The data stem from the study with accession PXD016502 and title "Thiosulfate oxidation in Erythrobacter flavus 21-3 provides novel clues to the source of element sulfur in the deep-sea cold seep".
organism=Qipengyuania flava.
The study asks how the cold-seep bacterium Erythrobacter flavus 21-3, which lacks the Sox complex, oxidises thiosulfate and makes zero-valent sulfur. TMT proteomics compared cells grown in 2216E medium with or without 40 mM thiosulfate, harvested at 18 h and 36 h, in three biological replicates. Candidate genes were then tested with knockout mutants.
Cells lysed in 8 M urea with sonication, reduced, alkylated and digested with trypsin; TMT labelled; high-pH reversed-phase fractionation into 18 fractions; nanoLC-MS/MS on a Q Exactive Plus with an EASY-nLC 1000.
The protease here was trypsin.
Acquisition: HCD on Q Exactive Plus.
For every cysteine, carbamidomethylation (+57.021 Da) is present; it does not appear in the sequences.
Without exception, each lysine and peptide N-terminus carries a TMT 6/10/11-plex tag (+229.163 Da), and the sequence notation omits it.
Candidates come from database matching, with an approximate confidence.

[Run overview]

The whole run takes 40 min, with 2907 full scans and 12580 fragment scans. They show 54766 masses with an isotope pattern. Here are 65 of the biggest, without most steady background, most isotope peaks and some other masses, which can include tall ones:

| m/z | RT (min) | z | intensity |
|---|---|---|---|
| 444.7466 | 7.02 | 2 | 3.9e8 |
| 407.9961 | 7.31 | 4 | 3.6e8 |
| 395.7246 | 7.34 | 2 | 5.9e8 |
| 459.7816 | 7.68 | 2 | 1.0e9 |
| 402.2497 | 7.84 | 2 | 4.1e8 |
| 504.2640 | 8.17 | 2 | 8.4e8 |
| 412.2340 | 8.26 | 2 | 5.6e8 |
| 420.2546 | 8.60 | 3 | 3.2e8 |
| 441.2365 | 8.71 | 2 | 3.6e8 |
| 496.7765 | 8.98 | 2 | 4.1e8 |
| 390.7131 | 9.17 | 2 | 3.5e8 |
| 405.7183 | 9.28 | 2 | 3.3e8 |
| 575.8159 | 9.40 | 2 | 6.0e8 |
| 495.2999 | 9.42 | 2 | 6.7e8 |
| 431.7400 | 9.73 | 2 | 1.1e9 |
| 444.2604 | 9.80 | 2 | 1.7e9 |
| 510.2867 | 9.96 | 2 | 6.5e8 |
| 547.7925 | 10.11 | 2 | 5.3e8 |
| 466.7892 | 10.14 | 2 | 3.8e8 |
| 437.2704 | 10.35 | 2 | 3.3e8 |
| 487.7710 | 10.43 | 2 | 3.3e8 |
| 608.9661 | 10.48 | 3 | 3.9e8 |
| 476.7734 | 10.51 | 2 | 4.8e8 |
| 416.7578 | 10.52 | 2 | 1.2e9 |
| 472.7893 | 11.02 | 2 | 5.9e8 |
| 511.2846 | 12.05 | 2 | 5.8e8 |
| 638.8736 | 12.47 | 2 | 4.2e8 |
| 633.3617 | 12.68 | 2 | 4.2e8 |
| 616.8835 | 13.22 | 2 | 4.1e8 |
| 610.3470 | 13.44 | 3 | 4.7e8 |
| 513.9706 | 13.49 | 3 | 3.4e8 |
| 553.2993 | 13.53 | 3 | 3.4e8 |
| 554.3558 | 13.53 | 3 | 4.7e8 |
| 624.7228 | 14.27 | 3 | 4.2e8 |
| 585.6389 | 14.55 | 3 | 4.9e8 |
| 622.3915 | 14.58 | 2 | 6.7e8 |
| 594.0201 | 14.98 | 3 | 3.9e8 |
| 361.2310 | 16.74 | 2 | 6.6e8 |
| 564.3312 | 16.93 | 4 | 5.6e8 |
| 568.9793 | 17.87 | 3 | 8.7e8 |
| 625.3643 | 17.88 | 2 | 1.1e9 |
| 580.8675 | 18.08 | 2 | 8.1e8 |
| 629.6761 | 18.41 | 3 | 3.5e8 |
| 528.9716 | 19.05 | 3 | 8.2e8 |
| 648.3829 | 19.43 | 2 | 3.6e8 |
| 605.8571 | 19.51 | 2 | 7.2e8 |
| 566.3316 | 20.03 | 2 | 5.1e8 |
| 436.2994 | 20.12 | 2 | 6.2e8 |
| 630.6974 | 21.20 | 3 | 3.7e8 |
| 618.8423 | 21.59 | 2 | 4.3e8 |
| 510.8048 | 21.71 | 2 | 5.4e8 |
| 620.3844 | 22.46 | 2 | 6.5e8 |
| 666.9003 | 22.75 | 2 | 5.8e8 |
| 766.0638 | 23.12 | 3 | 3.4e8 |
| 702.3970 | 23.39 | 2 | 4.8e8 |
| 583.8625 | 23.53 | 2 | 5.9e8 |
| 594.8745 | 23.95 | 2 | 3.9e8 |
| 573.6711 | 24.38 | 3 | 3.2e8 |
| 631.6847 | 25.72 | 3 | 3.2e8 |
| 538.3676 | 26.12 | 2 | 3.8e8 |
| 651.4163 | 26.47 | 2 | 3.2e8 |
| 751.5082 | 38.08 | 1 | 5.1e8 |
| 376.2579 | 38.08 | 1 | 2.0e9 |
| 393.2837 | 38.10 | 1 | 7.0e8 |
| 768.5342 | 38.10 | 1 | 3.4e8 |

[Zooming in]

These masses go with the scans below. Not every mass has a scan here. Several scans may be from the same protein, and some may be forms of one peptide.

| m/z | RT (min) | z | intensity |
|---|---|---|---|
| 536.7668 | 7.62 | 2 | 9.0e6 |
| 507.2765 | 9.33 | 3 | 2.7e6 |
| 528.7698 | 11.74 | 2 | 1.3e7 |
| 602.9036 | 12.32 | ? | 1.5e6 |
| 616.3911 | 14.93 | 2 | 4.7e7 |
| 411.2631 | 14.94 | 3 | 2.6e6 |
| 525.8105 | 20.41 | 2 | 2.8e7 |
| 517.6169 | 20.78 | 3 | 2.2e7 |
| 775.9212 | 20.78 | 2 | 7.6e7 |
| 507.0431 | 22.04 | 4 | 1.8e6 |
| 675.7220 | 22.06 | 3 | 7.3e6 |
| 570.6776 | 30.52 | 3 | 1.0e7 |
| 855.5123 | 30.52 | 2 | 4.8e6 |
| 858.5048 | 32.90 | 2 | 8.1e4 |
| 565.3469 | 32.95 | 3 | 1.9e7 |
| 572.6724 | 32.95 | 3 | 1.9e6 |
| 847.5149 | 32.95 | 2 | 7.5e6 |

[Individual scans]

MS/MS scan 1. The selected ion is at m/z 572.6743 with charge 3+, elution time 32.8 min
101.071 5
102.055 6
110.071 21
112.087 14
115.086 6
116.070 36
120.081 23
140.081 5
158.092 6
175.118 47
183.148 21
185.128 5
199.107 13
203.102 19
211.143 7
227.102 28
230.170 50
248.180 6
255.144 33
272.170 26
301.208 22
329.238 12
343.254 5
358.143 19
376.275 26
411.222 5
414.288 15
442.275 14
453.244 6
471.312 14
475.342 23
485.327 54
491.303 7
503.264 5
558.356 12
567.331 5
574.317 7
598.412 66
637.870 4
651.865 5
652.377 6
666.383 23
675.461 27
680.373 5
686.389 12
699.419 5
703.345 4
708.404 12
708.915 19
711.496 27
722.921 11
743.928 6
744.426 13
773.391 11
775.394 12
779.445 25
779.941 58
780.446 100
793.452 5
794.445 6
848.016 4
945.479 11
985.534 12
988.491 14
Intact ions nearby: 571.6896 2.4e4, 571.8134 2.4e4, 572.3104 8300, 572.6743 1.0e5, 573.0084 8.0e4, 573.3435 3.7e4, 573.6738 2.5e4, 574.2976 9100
Ions assigned: y1 +R at 175.118 | y2 +P at 272.170 | y4 +GI at 442.275 | y9^2+ at 503.264 | y12^2+ +ALL at 651.865 | y13^2+ +L at 708.404 | b1 +A at 301.208 | b2 +L at 414.288 | b3 +A at 485.327 | b4 +L at 598.412 | b5 +L at 711.496 | y1-NH3 at 158.092 | y2-NH3 at 255.144 | y9-NH3 at 988.491 | imm(R-NH3) at 112.087 | tag ion at 230.170
Best candidate: ALALLPLAEMGIPR with a sodium ion in place of a proton (+21.982 Da) (unlocalised), probability 90%
Source protein: Protein-L-isoaspartate O-methyltransferase (D0Y83_03065, A0A222ERB1, Qipengyuania flava)

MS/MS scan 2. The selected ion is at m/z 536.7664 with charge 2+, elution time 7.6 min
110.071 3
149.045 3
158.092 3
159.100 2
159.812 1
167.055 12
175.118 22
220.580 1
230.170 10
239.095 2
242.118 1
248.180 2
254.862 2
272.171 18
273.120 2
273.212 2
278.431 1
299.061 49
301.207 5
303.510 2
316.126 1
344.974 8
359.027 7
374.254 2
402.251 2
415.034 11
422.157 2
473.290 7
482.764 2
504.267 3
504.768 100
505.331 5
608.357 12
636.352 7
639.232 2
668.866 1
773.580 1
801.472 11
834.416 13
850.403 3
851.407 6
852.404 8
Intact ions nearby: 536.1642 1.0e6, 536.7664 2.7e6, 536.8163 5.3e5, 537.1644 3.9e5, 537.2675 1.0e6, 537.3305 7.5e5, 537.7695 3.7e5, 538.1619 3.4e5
Ions assigned: y1 +R at 175.118 | b1 +A at 301.207 | b2 +T at 402.251 | b3 +A at 473.290 | b4 +Y at 636.352 | y1-NH3 at 158.092 | y2-NH3 at 273.120 | b6-CH4SO at 834.416 | a1 at 273.212 | a2 at 374.254 | a4 at 608.357 | precursor-CH4SO^2+ at 504.768 | tag ion at 230.170
Best candidate: ATAYM(+15.99)DR, probability 90%
Source protein: Protein-L-isoaspartate O-methyltransferase (D0Y83_03065, A0A222ERB1, Qipengyuania flava)

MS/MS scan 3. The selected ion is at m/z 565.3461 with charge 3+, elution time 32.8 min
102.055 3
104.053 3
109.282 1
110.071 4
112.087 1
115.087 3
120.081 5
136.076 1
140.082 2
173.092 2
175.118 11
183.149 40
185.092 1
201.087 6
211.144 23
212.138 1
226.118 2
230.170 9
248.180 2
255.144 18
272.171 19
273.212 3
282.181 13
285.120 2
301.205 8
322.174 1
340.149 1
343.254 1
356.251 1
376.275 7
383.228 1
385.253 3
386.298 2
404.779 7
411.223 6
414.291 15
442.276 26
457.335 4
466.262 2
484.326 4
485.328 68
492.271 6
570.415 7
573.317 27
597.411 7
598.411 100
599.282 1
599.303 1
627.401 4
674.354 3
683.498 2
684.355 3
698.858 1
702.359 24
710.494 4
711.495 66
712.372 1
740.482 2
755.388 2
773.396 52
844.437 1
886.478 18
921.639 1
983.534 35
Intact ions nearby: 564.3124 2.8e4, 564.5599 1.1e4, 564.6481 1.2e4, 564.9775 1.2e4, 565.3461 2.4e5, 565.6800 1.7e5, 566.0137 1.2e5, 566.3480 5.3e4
Compared with scan 1, the neutral mass is about 21.98 Da lighter. The peaks in common include that scan's b1, b2, b3, b4, b5, y1, y2 and y4. Moved by the same mass, divided by the ion's charge: scan 1's y9^2+ to 492.271.
Ions assigned: y1 +R at 175.118 | y2 +P at 272.171 | y3 +I at 385.253 | y4 +G at 442.276 | y5 +M at 573.317 | y6 +E at 702.359 | y7 +A at 773.396 | y8 +L at 886.478 | y9 +P at 983.534 | y9^2+ at 492.271 | b1 +A at 301.205 | b2 +L at 414.291 | b3 +A at 485.328 | b4 +L at 598.411 | b5 +L at 711.495 | b7 +PL at 921.639 | y2-NH3 at 255.144 | y7-H2O at 755.388 | a1 at 273.212 | a2 at 386.298 | a3 at 457.335 | a4 at 570.415 | a5 at 683.498 | int. AE-CO at 173.092 | int. LP-CO at 183.149 | int. AE at 201.087 | int. LP at 211.144 | int. PLA at 282.181 | int. PLAE at 411.223 | int. PLAEMG at 599.282 | imm(E) at 102.055 | imm(M) at 104.053 | imm(R-NH3) at 112.087 | tag ion at 230.170
Best candidate: ALALLPLAEMGIPR, probability 99%
Source protein: Protein-L-isoaspartate O-methyltransferase (D0Y83_03065, A0A222ERB1, Qipengyuania flava)

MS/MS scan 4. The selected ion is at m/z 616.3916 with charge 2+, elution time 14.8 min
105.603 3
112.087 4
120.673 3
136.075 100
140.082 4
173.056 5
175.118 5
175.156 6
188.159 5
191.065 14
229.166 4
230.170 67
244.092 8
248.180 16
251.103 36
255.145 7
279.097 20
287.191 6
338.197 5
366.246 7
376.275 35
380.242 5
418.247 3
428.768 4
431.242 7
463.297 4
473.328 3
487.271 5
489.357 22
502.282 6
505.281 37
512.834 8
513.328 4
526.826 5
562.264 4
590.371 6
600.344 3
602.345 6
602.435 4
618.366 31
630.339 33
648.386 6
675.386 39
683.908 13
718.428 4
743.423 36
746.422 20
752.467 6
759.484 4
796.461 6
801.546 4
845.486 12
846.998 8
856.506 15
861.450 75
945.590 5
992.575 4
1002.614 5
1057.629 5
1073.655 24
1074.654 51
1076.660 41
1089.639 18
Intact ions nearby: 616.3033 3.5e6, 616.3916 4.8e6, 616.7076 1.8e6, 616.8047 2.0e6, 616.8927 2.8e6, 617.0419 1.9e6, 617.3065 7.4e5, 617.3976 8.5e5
Ions assigned: y1 +K at 376.275 | y2 +I at 489.357 | y3 +L at 602.435 | y5 +AQ at 801.546 | y7 +GS at 945.590 | b1 +G at 287.191 | b3 +GS at 431.242 | b4 +A at 502.282 | b5 +Q at 630.339 | b6 +L at 743.423 | b7 +I at 856.506 | a5 at 602.345 | tag ion at 230.170
Best candidate: GGSAQLIK, probability 99%
Source protein: Probable alpha-L-glutamate ligase (rimK, A0A222EU62, Qipengyuania flava)

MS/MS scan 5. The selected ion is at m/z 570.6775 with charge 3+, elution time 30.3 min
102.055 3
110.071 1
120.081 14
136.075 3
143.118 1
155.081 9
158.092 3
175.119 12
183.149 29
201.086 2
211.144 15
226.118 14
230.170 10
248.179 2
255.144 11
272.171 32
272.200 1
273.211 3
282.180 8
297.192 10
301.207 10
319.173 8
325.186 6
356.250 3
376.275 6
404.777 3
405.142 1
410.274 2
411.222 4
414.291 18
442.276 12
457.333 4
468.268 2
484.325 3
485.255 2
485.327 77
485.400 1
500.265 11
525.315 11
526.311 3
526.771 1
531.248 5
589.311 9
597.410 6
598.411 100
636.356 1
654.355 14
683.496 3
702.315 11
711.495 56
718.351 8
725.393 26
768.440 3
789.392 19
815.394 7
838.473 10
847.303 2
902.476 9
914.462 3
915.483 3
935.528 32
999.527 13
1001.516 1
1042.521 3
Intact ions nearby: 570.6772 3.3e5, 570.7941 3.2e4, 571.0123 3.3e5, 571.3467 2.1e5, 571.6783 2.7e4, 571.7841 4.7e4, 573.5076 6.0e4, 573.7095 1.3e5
Compared with scan 3, the neutral mass is about 15.99 Da heavier. Recurring here: that scan's b1, b2, b3, b4, b5, y1, y2 and y4. Moved by the same mass: scan 3's y5 to 589.311, y6 to 718.351, y7 to 789.392, y8 to 902.476, y9 to 999.527.
Ions assigned: y1 +R at 175.119 | y2 +P at 272.171 | y4 +GI at 442.276 | y5 +M(+15.99) at 589.311 | y6 +E at 718.351 | y7 +A at 789.392 | y8 +L at 902.476 | y9 +P at 999.527 | y9^2+ at 500.265 | b1 +A at 301.207 | b2 +L at 414.291 | b3 +A at 485.327 | b4 +L at 598.411 | b5 +L at 711.495 | y1-NH3 at 158.092 | y2-NH3 at 255.144 | y5-CH4SO at 525.315 | y6-CH4SO at 654.355 | y7-CH4SO at 725.393 | y8-CH4SO at 838.473 | y9-CH4SO at 935.528 | y9-CH4SO^2+ at 468.268 | a1 at 273.211 | a3 at 457.333 | a5 at 683.496 | int. LP-CO at 183.149 | int. AE at 201.086 | int. LP at 211.144 | int. PLA at 282.180 | int. AEM(+15.99)G at 405.142 | int. PLAE at 411.222 | imm(E) at 102.055 | tag ion at 230.170
Best candidate: ALALLPLAEM(+15.99)GIPR, probability 99%
Source protein: Protein-L-isoaspartate O-methyltransferase (D0Y83_03065, A0A222ERB1, Qipengyuania flava)

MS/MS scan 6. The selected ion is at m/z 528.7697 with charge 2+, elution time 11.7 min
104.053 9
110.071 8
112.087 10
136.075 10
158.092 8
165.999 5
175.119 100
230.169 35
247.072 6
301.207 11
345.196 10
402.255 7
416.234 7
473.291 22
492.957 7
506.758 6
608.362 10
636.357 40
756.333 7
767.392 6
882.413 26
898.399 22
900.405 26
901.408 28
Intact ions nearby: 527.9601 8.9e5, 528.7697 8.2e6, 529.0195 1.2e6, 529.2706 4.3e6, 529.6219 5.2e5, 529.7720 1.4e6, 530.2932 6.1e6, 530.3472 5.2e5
Against scan 2, the neutral mass is about 15.99 Da lighter. The peaks in common include scan 2's b1, b2, b3, b4 and y1.
Ions assigned: y1 +R at 175.119 | y6 at 756.333 | b1 +A at 301.207 | b2 +T at 402.255 | b3 +A at 473.291 | b4 +Y at 636.357 | b5 +M at 767.392 | b6 +D at 882.413 | y1-NH3 at 158.092 | a4 at 608.362 | int. MD at 247.072 | imm(M) at 104.053 | imm(R-NH3) at 112.087 | imm(Y) at 136.075 | tag ion at 230.169
Best candidate: ATAYMDR, probability 99%
Source protein: Protein-L-isoaspartate O-methyltransferase (D0Y83_03065, A0A222ERB1, Qipengyuania flava)

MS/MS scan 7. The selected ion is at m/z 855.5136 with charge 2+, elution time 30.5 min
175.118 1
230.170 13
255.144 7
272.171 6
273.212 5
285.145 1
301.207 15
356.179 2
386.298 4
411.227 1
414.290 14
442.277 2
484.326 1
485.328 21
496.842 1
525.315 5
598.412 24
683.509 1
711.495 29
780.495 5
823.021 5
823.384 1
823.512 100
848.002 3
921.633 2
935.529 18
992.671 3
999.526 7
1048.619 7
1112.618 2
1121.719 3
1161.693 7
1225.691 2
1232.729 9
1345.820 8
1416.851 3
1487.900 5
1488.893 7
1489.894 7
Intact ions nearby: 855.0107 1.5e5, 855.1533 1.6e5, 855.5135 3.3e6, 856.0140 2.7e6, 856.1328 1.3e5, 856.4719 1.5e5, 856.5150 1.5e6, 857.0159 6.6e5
Same neutral mass as scan 5, at another charge and at about the same time. Shared peaks include scan 5's b2, b3, b4, b5, y1, y2, y4 and y9.
Ions assigned: y1 +R at 175.118 | y2 +P at 272.171 | y4 +GI at 442.277 | y9 at 999.526 | y10 +L at 1112.618 | y11 +L at 1225.691 | b1 +A at 301.207 | b2 +L at 414.290 | b3 +A at 485.328 | b4 +L at 598.412 | b5 +L at 711.495 | b7 +PL at 921.633 | b8 +A at 992.671 | b9 +E at 1121.719 | y2-NH3 at 255.144 | y5-CH4SO at 525.315 | y9-CH4SO at 935.529 | y10-CH4SO at 1048.619 | y11-CH4SO at 1161.693 | y12-CH4SO at 1232.729 | y13-CH4SO at 1345.820 | a1 at 273.212 | a2 at 386.298 | precursor-CH4SO^2+ at 823.512 | int. PLAE at 411.227 | tag ion at 230.170
Best candidate: ALALLPLAEM(+15.99)GIPR, probability 99%
Source protein: Protein-L-isoaspartate O-methyltransferase (D0Y83_03065, A0A222ERB1, Qipengyuania flava)

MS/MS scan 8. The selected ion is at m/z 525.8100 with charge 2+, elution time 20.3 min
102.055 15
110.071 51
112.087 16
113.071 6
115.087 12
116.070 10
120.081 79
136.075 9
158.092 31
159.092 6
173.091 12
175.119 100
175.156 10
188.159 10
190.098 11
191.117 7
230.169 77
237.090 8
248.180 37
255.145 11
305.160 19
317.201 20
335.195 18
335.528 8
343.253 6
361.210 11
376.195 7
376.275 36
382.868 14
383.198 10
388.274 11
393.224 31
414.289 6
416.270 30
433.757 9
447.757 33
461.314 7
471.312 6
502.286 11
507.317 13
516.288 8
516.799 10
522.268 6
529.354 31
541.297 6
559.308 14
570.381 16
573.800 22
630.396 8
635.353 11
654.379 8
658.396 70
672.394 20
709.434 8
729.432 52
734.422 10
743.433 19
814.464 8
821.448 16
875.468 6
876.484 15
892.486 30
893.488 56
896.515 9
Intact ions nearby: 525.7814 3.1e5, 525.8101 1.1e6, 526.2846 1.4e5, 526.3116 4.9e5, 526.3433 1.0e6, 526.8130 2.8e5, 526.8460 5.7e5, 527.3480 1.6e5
Ions assigned: y1 +R at 175.119 | y3 +AF at 393.224 | y4 +E at 522.268 | y5 +I at 635.353 | y6 +V at 734.422 | b1 +S at 317.201 | b2 +V at 416.270 | b3 +I at 529.354 | b4 +E at 658.396 | b5 +A at 729.432 | y1-NH3 at 158.092 | y2-NH3 at 305.160 | y3-NH3 at 376.195 | a2 at 388.274 | imm(E) at 102.055 | imm(R-NH3) at 112.087 | imm(F) at 120.081 | tag ion at 230.169
Best candidate: SVIEAFR, probability 99%
Source protein: Probable alpha-L-glutamate ligase (rimK, A0A222EU62, Qipengyuania flava)

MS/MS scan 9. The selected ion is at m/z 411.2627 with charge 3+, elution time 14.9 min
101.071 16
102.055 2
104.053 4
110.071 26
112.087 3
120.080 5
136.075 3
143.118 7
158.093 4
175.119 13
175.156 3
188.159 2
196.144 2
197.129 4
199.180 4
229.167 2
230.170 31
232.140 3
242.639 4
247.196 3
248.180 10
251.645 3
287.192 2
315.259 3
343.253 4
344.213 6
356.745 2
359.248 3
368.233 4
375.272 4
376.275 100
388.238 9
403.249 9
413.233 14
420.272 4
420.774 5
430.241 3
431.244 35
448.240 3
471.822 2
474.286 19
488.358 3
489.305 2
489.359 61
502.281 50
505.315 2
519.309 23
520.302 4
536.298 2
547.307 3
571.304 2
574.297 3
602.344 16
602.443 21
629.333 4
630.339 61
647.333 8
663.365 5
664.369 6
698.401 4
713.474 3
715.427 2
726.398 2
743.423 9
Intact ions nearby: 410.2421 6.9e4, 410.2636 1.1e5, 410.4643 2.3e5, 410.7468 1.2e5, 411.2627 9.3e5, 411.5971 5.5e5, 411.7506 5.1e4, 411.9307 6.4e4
Same neutral mass as scan 4, at another charge and at about the same time. The peaks in common include that scan's b1, b3, b4, b5, b6, y1, y2 and y3.
Ions assigned: y1 +K at 376.275 | y2 +I at 489.359 | y3 +L at 602.443 | b1 +G at 287.192 | b2 +G at 344.213 | b3 +S at 431.244 | b4 +A at 502.281 | b5 +Q at 630.339 | b6 +L at 743.423 | y1-NH3 at 359.248 | y4-NH3 at 713.474 | b3-H2O at 413.233 | b6-NH3 at 726.398 | a3 at 403.249 | a4 at 474.286 | a5 at 602.344 | a6 at 715.427 | imm(Q) at 101.071 | tag ion at 230.170
Best candidate: GGSAQLIK, probability 99%
Source protein: Probable alpha-L-glutamate ligase (rimK, A0A222EU62, Qipengyuania flava)

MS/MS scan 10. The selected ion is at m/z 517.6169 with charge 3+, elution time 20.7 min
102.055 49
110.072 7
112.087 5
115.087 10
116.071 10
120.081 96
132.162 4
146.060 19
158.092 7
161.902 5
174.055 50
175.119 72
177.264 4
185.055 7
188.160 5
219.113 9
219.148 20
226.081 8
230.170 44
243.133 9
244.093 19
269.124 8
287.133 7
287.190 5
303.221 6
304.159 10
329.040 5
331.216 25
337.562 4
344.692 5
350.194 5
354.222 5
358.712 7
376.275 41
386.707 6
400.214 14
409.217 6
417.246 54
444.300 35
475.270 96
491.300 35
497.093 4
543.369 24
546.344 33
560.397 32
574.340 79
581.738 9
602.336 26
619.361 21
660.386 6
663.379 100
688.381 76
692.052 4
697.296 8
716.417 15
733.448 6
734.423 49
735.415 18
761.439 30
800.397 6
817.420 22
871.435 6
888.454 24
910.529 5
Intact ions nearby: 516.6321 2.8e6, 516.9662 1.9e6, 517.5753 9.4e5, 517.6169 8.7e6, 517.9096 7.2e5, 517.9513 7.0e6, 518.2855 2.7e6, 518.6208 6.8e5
Ions assigned: y1 +R at 175.119 | y2 +E at 304.159 | y3 +L at 417.246 | y5 +FV at 663.379 | y6 +A at 734.423 | b1 +T at 331.216 | b3 +SG at 475.270 | b4 +V at 574.340 | b5 +N at 688.381 | b6 +E at 817.420 | b7 +A at 888.454 | y1-NH3 at 158.092 | y2-NH3 at 287.133 | y3-NH3 at 400.214 | y6-H2O at 716.417 | y6-H2O^2+ at 358.712 | b6-NH3 at 800.397 | b7-NH3 at 871.435 | a1 at 303.221 | a4 at 546.344 | a5 at 660.386 | int. AF at 219.113 | int. NE-H2O at 226.081 | int. LE at 243.133 | int. NE at 244.093 | imm(E) at 102.055 | imm(R-NH3) at 112.087 | imm(F) at 120.081 | tag ion at 230.170
Best candidate: TSGVNEAFVLER, probability 99%
Source protein: Protein-L-isoaspartate O-methyltransferase (D0Y83_03065, A0A222ERB1, Qipengyuania flava)

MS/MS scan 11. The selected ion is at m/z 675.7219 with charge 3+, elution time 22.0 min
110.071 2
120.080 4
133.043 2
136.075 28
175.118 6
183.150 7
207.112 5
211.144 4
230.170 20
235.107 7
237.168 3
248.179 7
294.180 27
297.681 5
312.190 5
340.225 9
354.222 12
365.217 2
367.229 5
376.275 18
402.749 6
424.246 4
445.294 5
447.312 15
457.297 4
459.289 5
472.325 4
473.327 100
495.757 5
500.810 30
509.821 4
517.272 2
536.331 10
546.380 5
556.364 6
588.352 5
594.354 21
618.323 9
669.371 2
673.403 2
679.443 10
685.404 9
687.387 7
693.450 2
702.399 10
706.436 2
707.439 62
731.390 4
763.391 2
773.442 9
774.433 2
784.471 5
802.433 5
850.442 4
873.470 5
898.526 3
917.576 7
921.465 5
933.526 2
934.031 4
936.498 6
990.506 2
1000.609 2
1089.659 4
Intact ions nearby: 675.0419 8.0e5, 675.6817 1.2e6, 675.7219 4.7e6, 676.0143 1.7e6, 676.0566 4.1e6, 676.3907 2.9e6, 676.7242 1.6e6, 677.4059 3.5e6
Ions assigned: y1 +K at 376.275 | y2 +P at 473.327 | y2^2+ at 237.168 | y3 +D at 588.352 | y4 +N at 702.399 | y6 +YA at 936.498 | b1 +H at 367.229 | b2 +G at 424.246 | b4 +LG at 594.354 | b4^2+ at 297.681 | b5 +L at 707.439 | b5^2+ at 354.222 | b6^2+ +P at 402.749 | b7 +L at 917.576 | b7^2+ at 459.289 | b9 +TA at 1089.659 | y7-NH3 at 990.506 | y7-NH3^2+ at 495.757 | b8-H2O at 1000.609 | b8-H2O^2+ at 500.810 | b9-H2O^2+ at 536.331 | a5 at 679.443 | int. LP-CO at 183.150 | int. AY-CO at 207.112 | int. LP at 211.144 | int. AY at 235.107 | int. PLT-H2O at 294.180 | int. PLT at 312.190 | imm(H) at 110.071 | imm(Y) at 136.075 | tag ion at 230.170
Best candidate: HGLGLPLTAYANDPK, probability 99%
Source protein: Probable alpha-L-glutamate ligase (rimK, A0A222EU62, Qipengyuania flava)

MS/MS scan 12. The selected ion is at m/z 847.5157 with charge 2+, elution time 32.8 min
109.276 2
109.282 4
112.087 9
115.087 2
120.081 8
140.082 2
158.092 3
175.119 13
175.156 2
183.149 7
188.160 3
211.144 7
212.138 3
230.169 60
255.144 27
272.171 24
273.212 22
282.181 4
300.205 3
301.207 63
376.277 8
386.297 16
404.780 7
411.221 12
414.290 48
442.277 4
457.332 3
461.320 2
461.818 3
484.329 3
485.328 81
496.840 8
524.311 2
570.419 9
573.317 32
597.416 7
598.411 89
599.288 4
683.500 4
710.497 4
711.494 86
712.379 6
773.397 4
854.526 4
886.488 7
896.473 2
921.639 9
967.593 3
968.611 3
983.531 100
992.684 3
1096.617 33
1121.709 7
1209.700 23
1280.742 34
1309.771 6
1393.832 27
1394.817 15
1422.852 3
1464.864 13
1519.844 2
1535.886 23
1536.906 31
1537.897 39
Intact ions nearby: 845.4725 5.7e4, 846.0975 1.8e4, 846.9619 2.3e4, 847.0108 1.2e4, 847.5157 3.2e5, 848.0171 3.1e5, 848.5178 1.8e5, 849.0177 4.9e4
Same neutral mass as scan 3, in a different charge state and at about the same time. Recurring here: scan 3's b7, y1, y2, y4, y5, y7, y8 and y9.
Ions assigned: y1 +R at 175.119 | y2 +P at 272.171 | y4 +GI at 442.277 | y5 +M at 573.317 | y7 +AE at 773.397 | y8 +L at 886.488 | y9 +P at 983.531 | y10 +L at 1096.617 | y11 +L at 1209.700 | y12 +A at 1280.742 | y13 +L at 1393.832 | b1 +A at 301.207 | b2 +L at 414.290 | b3 +A at 485.328 | b4 +L at 598.411 | b5 +L at 711.494 | b7 +PL at 921.639 | b9 +AE at 1121.709 | b11 +MG at 1309.771 | b12 +I at 1422.852 | y1-NH3 at 158.092 | y2-NH3 at 255.144 | a1 at 273.212 | a2 at 386.297 | a3 at 457.332 | a4 at 570.419 | a5 at 683.500 | int. LP-CO at 183.149 | int. LP at 211.144 | int. PLA at 282.181 | int. PLAE at 411.221 | int. PLAEMG at 599.288 | imm(R-NH3) at 112.087 | tag ion at 230.169
Best candidate: ALALLPLAEMGIPR, probability 99%
Source protein: Protein-L-isoaspartate O-methyltransferase (D0Y83_03065, A0A222ERB1, Qipengyuania flava)

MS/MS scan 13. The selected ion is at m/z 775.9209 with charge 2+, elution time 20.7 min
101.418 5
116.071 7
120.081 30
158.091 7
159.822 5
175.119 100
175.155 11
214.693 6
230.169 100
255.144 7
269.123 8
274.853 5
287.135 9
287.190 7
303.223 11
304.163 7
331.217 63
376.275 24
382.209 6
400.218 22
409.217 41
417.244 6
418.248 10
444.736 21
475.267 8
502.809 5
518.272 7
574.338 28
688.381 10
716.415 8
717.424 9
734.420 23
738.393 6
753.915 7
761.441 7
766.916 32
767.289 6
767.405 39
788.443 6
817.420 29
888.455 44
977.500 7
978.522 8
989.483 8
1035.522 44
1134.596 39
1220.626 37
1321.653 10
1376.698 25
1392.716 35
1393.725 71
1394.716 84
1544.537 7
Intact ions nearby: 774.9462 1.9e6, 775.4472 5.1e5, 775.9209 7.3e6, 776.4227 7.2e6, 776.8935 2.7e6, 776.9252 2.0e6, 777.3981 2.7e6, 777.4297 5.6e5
Same neutral mass as scan 10, in a different charge state and at about the same time. Recurring here: scan 10's b4, b5, b6, b7, y1, y2, y3 and y6.
Ions assigned: y1 +R at 175.119 | y2 +E at 304.163 | y3 +L at 417.244 | y6 +AFV at 734.420 | y8 +NE at 977.500 | y11 +SGV at 1220.626 | b1 +T at 331.217 | b2 +S at 418.248 | b3 +G at 475.267 | b4 +V at 574.338 | b5 +N at 688.381 | b6 +E at 817.420 | b7 +A at 888.455 | b8 +F at 1035.522 | b9 +V at 1134.596 | y1-NH3 at 158.091 | y2-NH3 at 287.135 | y3-NH3 at 400.218 | y6-H2O at 716.415 | a1 at 303.223 | precursor-H2O^2+ at 766.916 | precursor-NH3^2+ at 767.405 | imm(F) at 120.081 | tag ion at 230.169
Best candidate: TSGVNEAFVLER, probability 99%
Source protein: Protein-L-isoaspartate O-methyltransferase (D0Y83_03065, A0A222ERB1, Qipengyuania flava)

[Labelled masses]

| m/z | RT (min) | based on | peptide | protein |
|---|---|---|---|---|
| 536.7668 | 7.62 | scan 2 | ATAYM(+15.99)DR | Protein-L-isoaspartate O-methyltransferase (A0A222ERB1) |
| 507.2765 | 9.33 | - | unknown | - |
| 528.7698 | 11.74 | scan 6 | ATAYMDR | Protein-L-isoaspartate O-methyltransferase (A0A222ERB1) |
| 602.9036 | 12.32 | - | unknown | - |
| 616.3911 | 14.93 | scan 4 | GGSAQLIK | rimK |
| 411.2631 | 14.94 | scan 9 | GGSAQLIK | rimK |
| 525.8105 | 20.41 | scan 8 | SVIEAFR | rimK |
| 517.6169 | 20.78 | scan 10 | TSGVNEAFVLER | Protein-L-isoaspartate O-methyltransferase (A0A222ERB1) |
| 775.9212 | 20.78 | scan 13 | TSGVNEAFVLER | Protein-L-isoaspartate O-methyltransferase (A0A222ERB1) |
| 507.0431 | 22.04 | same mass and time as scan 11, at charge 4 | HGLGLPLTAYANDPK | rimK |
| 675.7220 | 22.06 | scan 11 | HGLGLPLTAYANDPK | rimK |
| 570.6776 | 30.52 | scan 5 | ALALLPLAEM(+15.99)GIPR | Protein-L-isoaspartate O-methyltransferase (A0A222ERB1) |
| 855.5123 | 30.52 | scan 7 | ALALLPLAEM(+15.99)GIPR | Protein-L-isoaspartate O-methyltransferase (A0A222ERB1) |
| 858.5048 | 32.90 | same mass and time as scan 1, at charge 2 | ALALLPLAEMGIPR with a sodium ion in place of a proton (+21.982 Da) (unlocalised) | Protein-L-isoaspartate O-methyltransferase (A0A222ERB1) |
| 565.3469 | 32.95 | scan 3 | ALALLPLAEMGIPR | Protein-L-isoaspartate O-methyltransferase (A0A222ERB1) |
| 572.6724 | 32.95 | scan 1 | ALALLPLAEMGIPR, carrying a sodium ion in place of a proton (+21.982 Da) at an undetermined site | Protein-L-isoaspartate O-methyltransferase (A0A222ERB1) |
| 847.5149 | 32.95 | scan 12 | ALALLPLAEMGIPR | Protein-L-isoaspartate O-methyltransferase (A0A222ERB1) |

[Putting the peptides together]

- Scans 1, 2, 3, 5, 6, 7, 10, 12 and 13: 3 peptides of Protein-L-isoaspartate O-methyltransferase (D0Y83_03065, A0A222ERB1, Qipengyuania flava). These scans cover residues 24-35, 51-57 and 173-186 of its 198 residues.
- Scans 4, 8, 9 and 11: 3 peptides of Probable alpha-L-glutamate ligase (rimK, A0A222EU62, Qipengyuania flava). These scans cover residues 110-124, 162-168 and 217-224 of its 301 residues.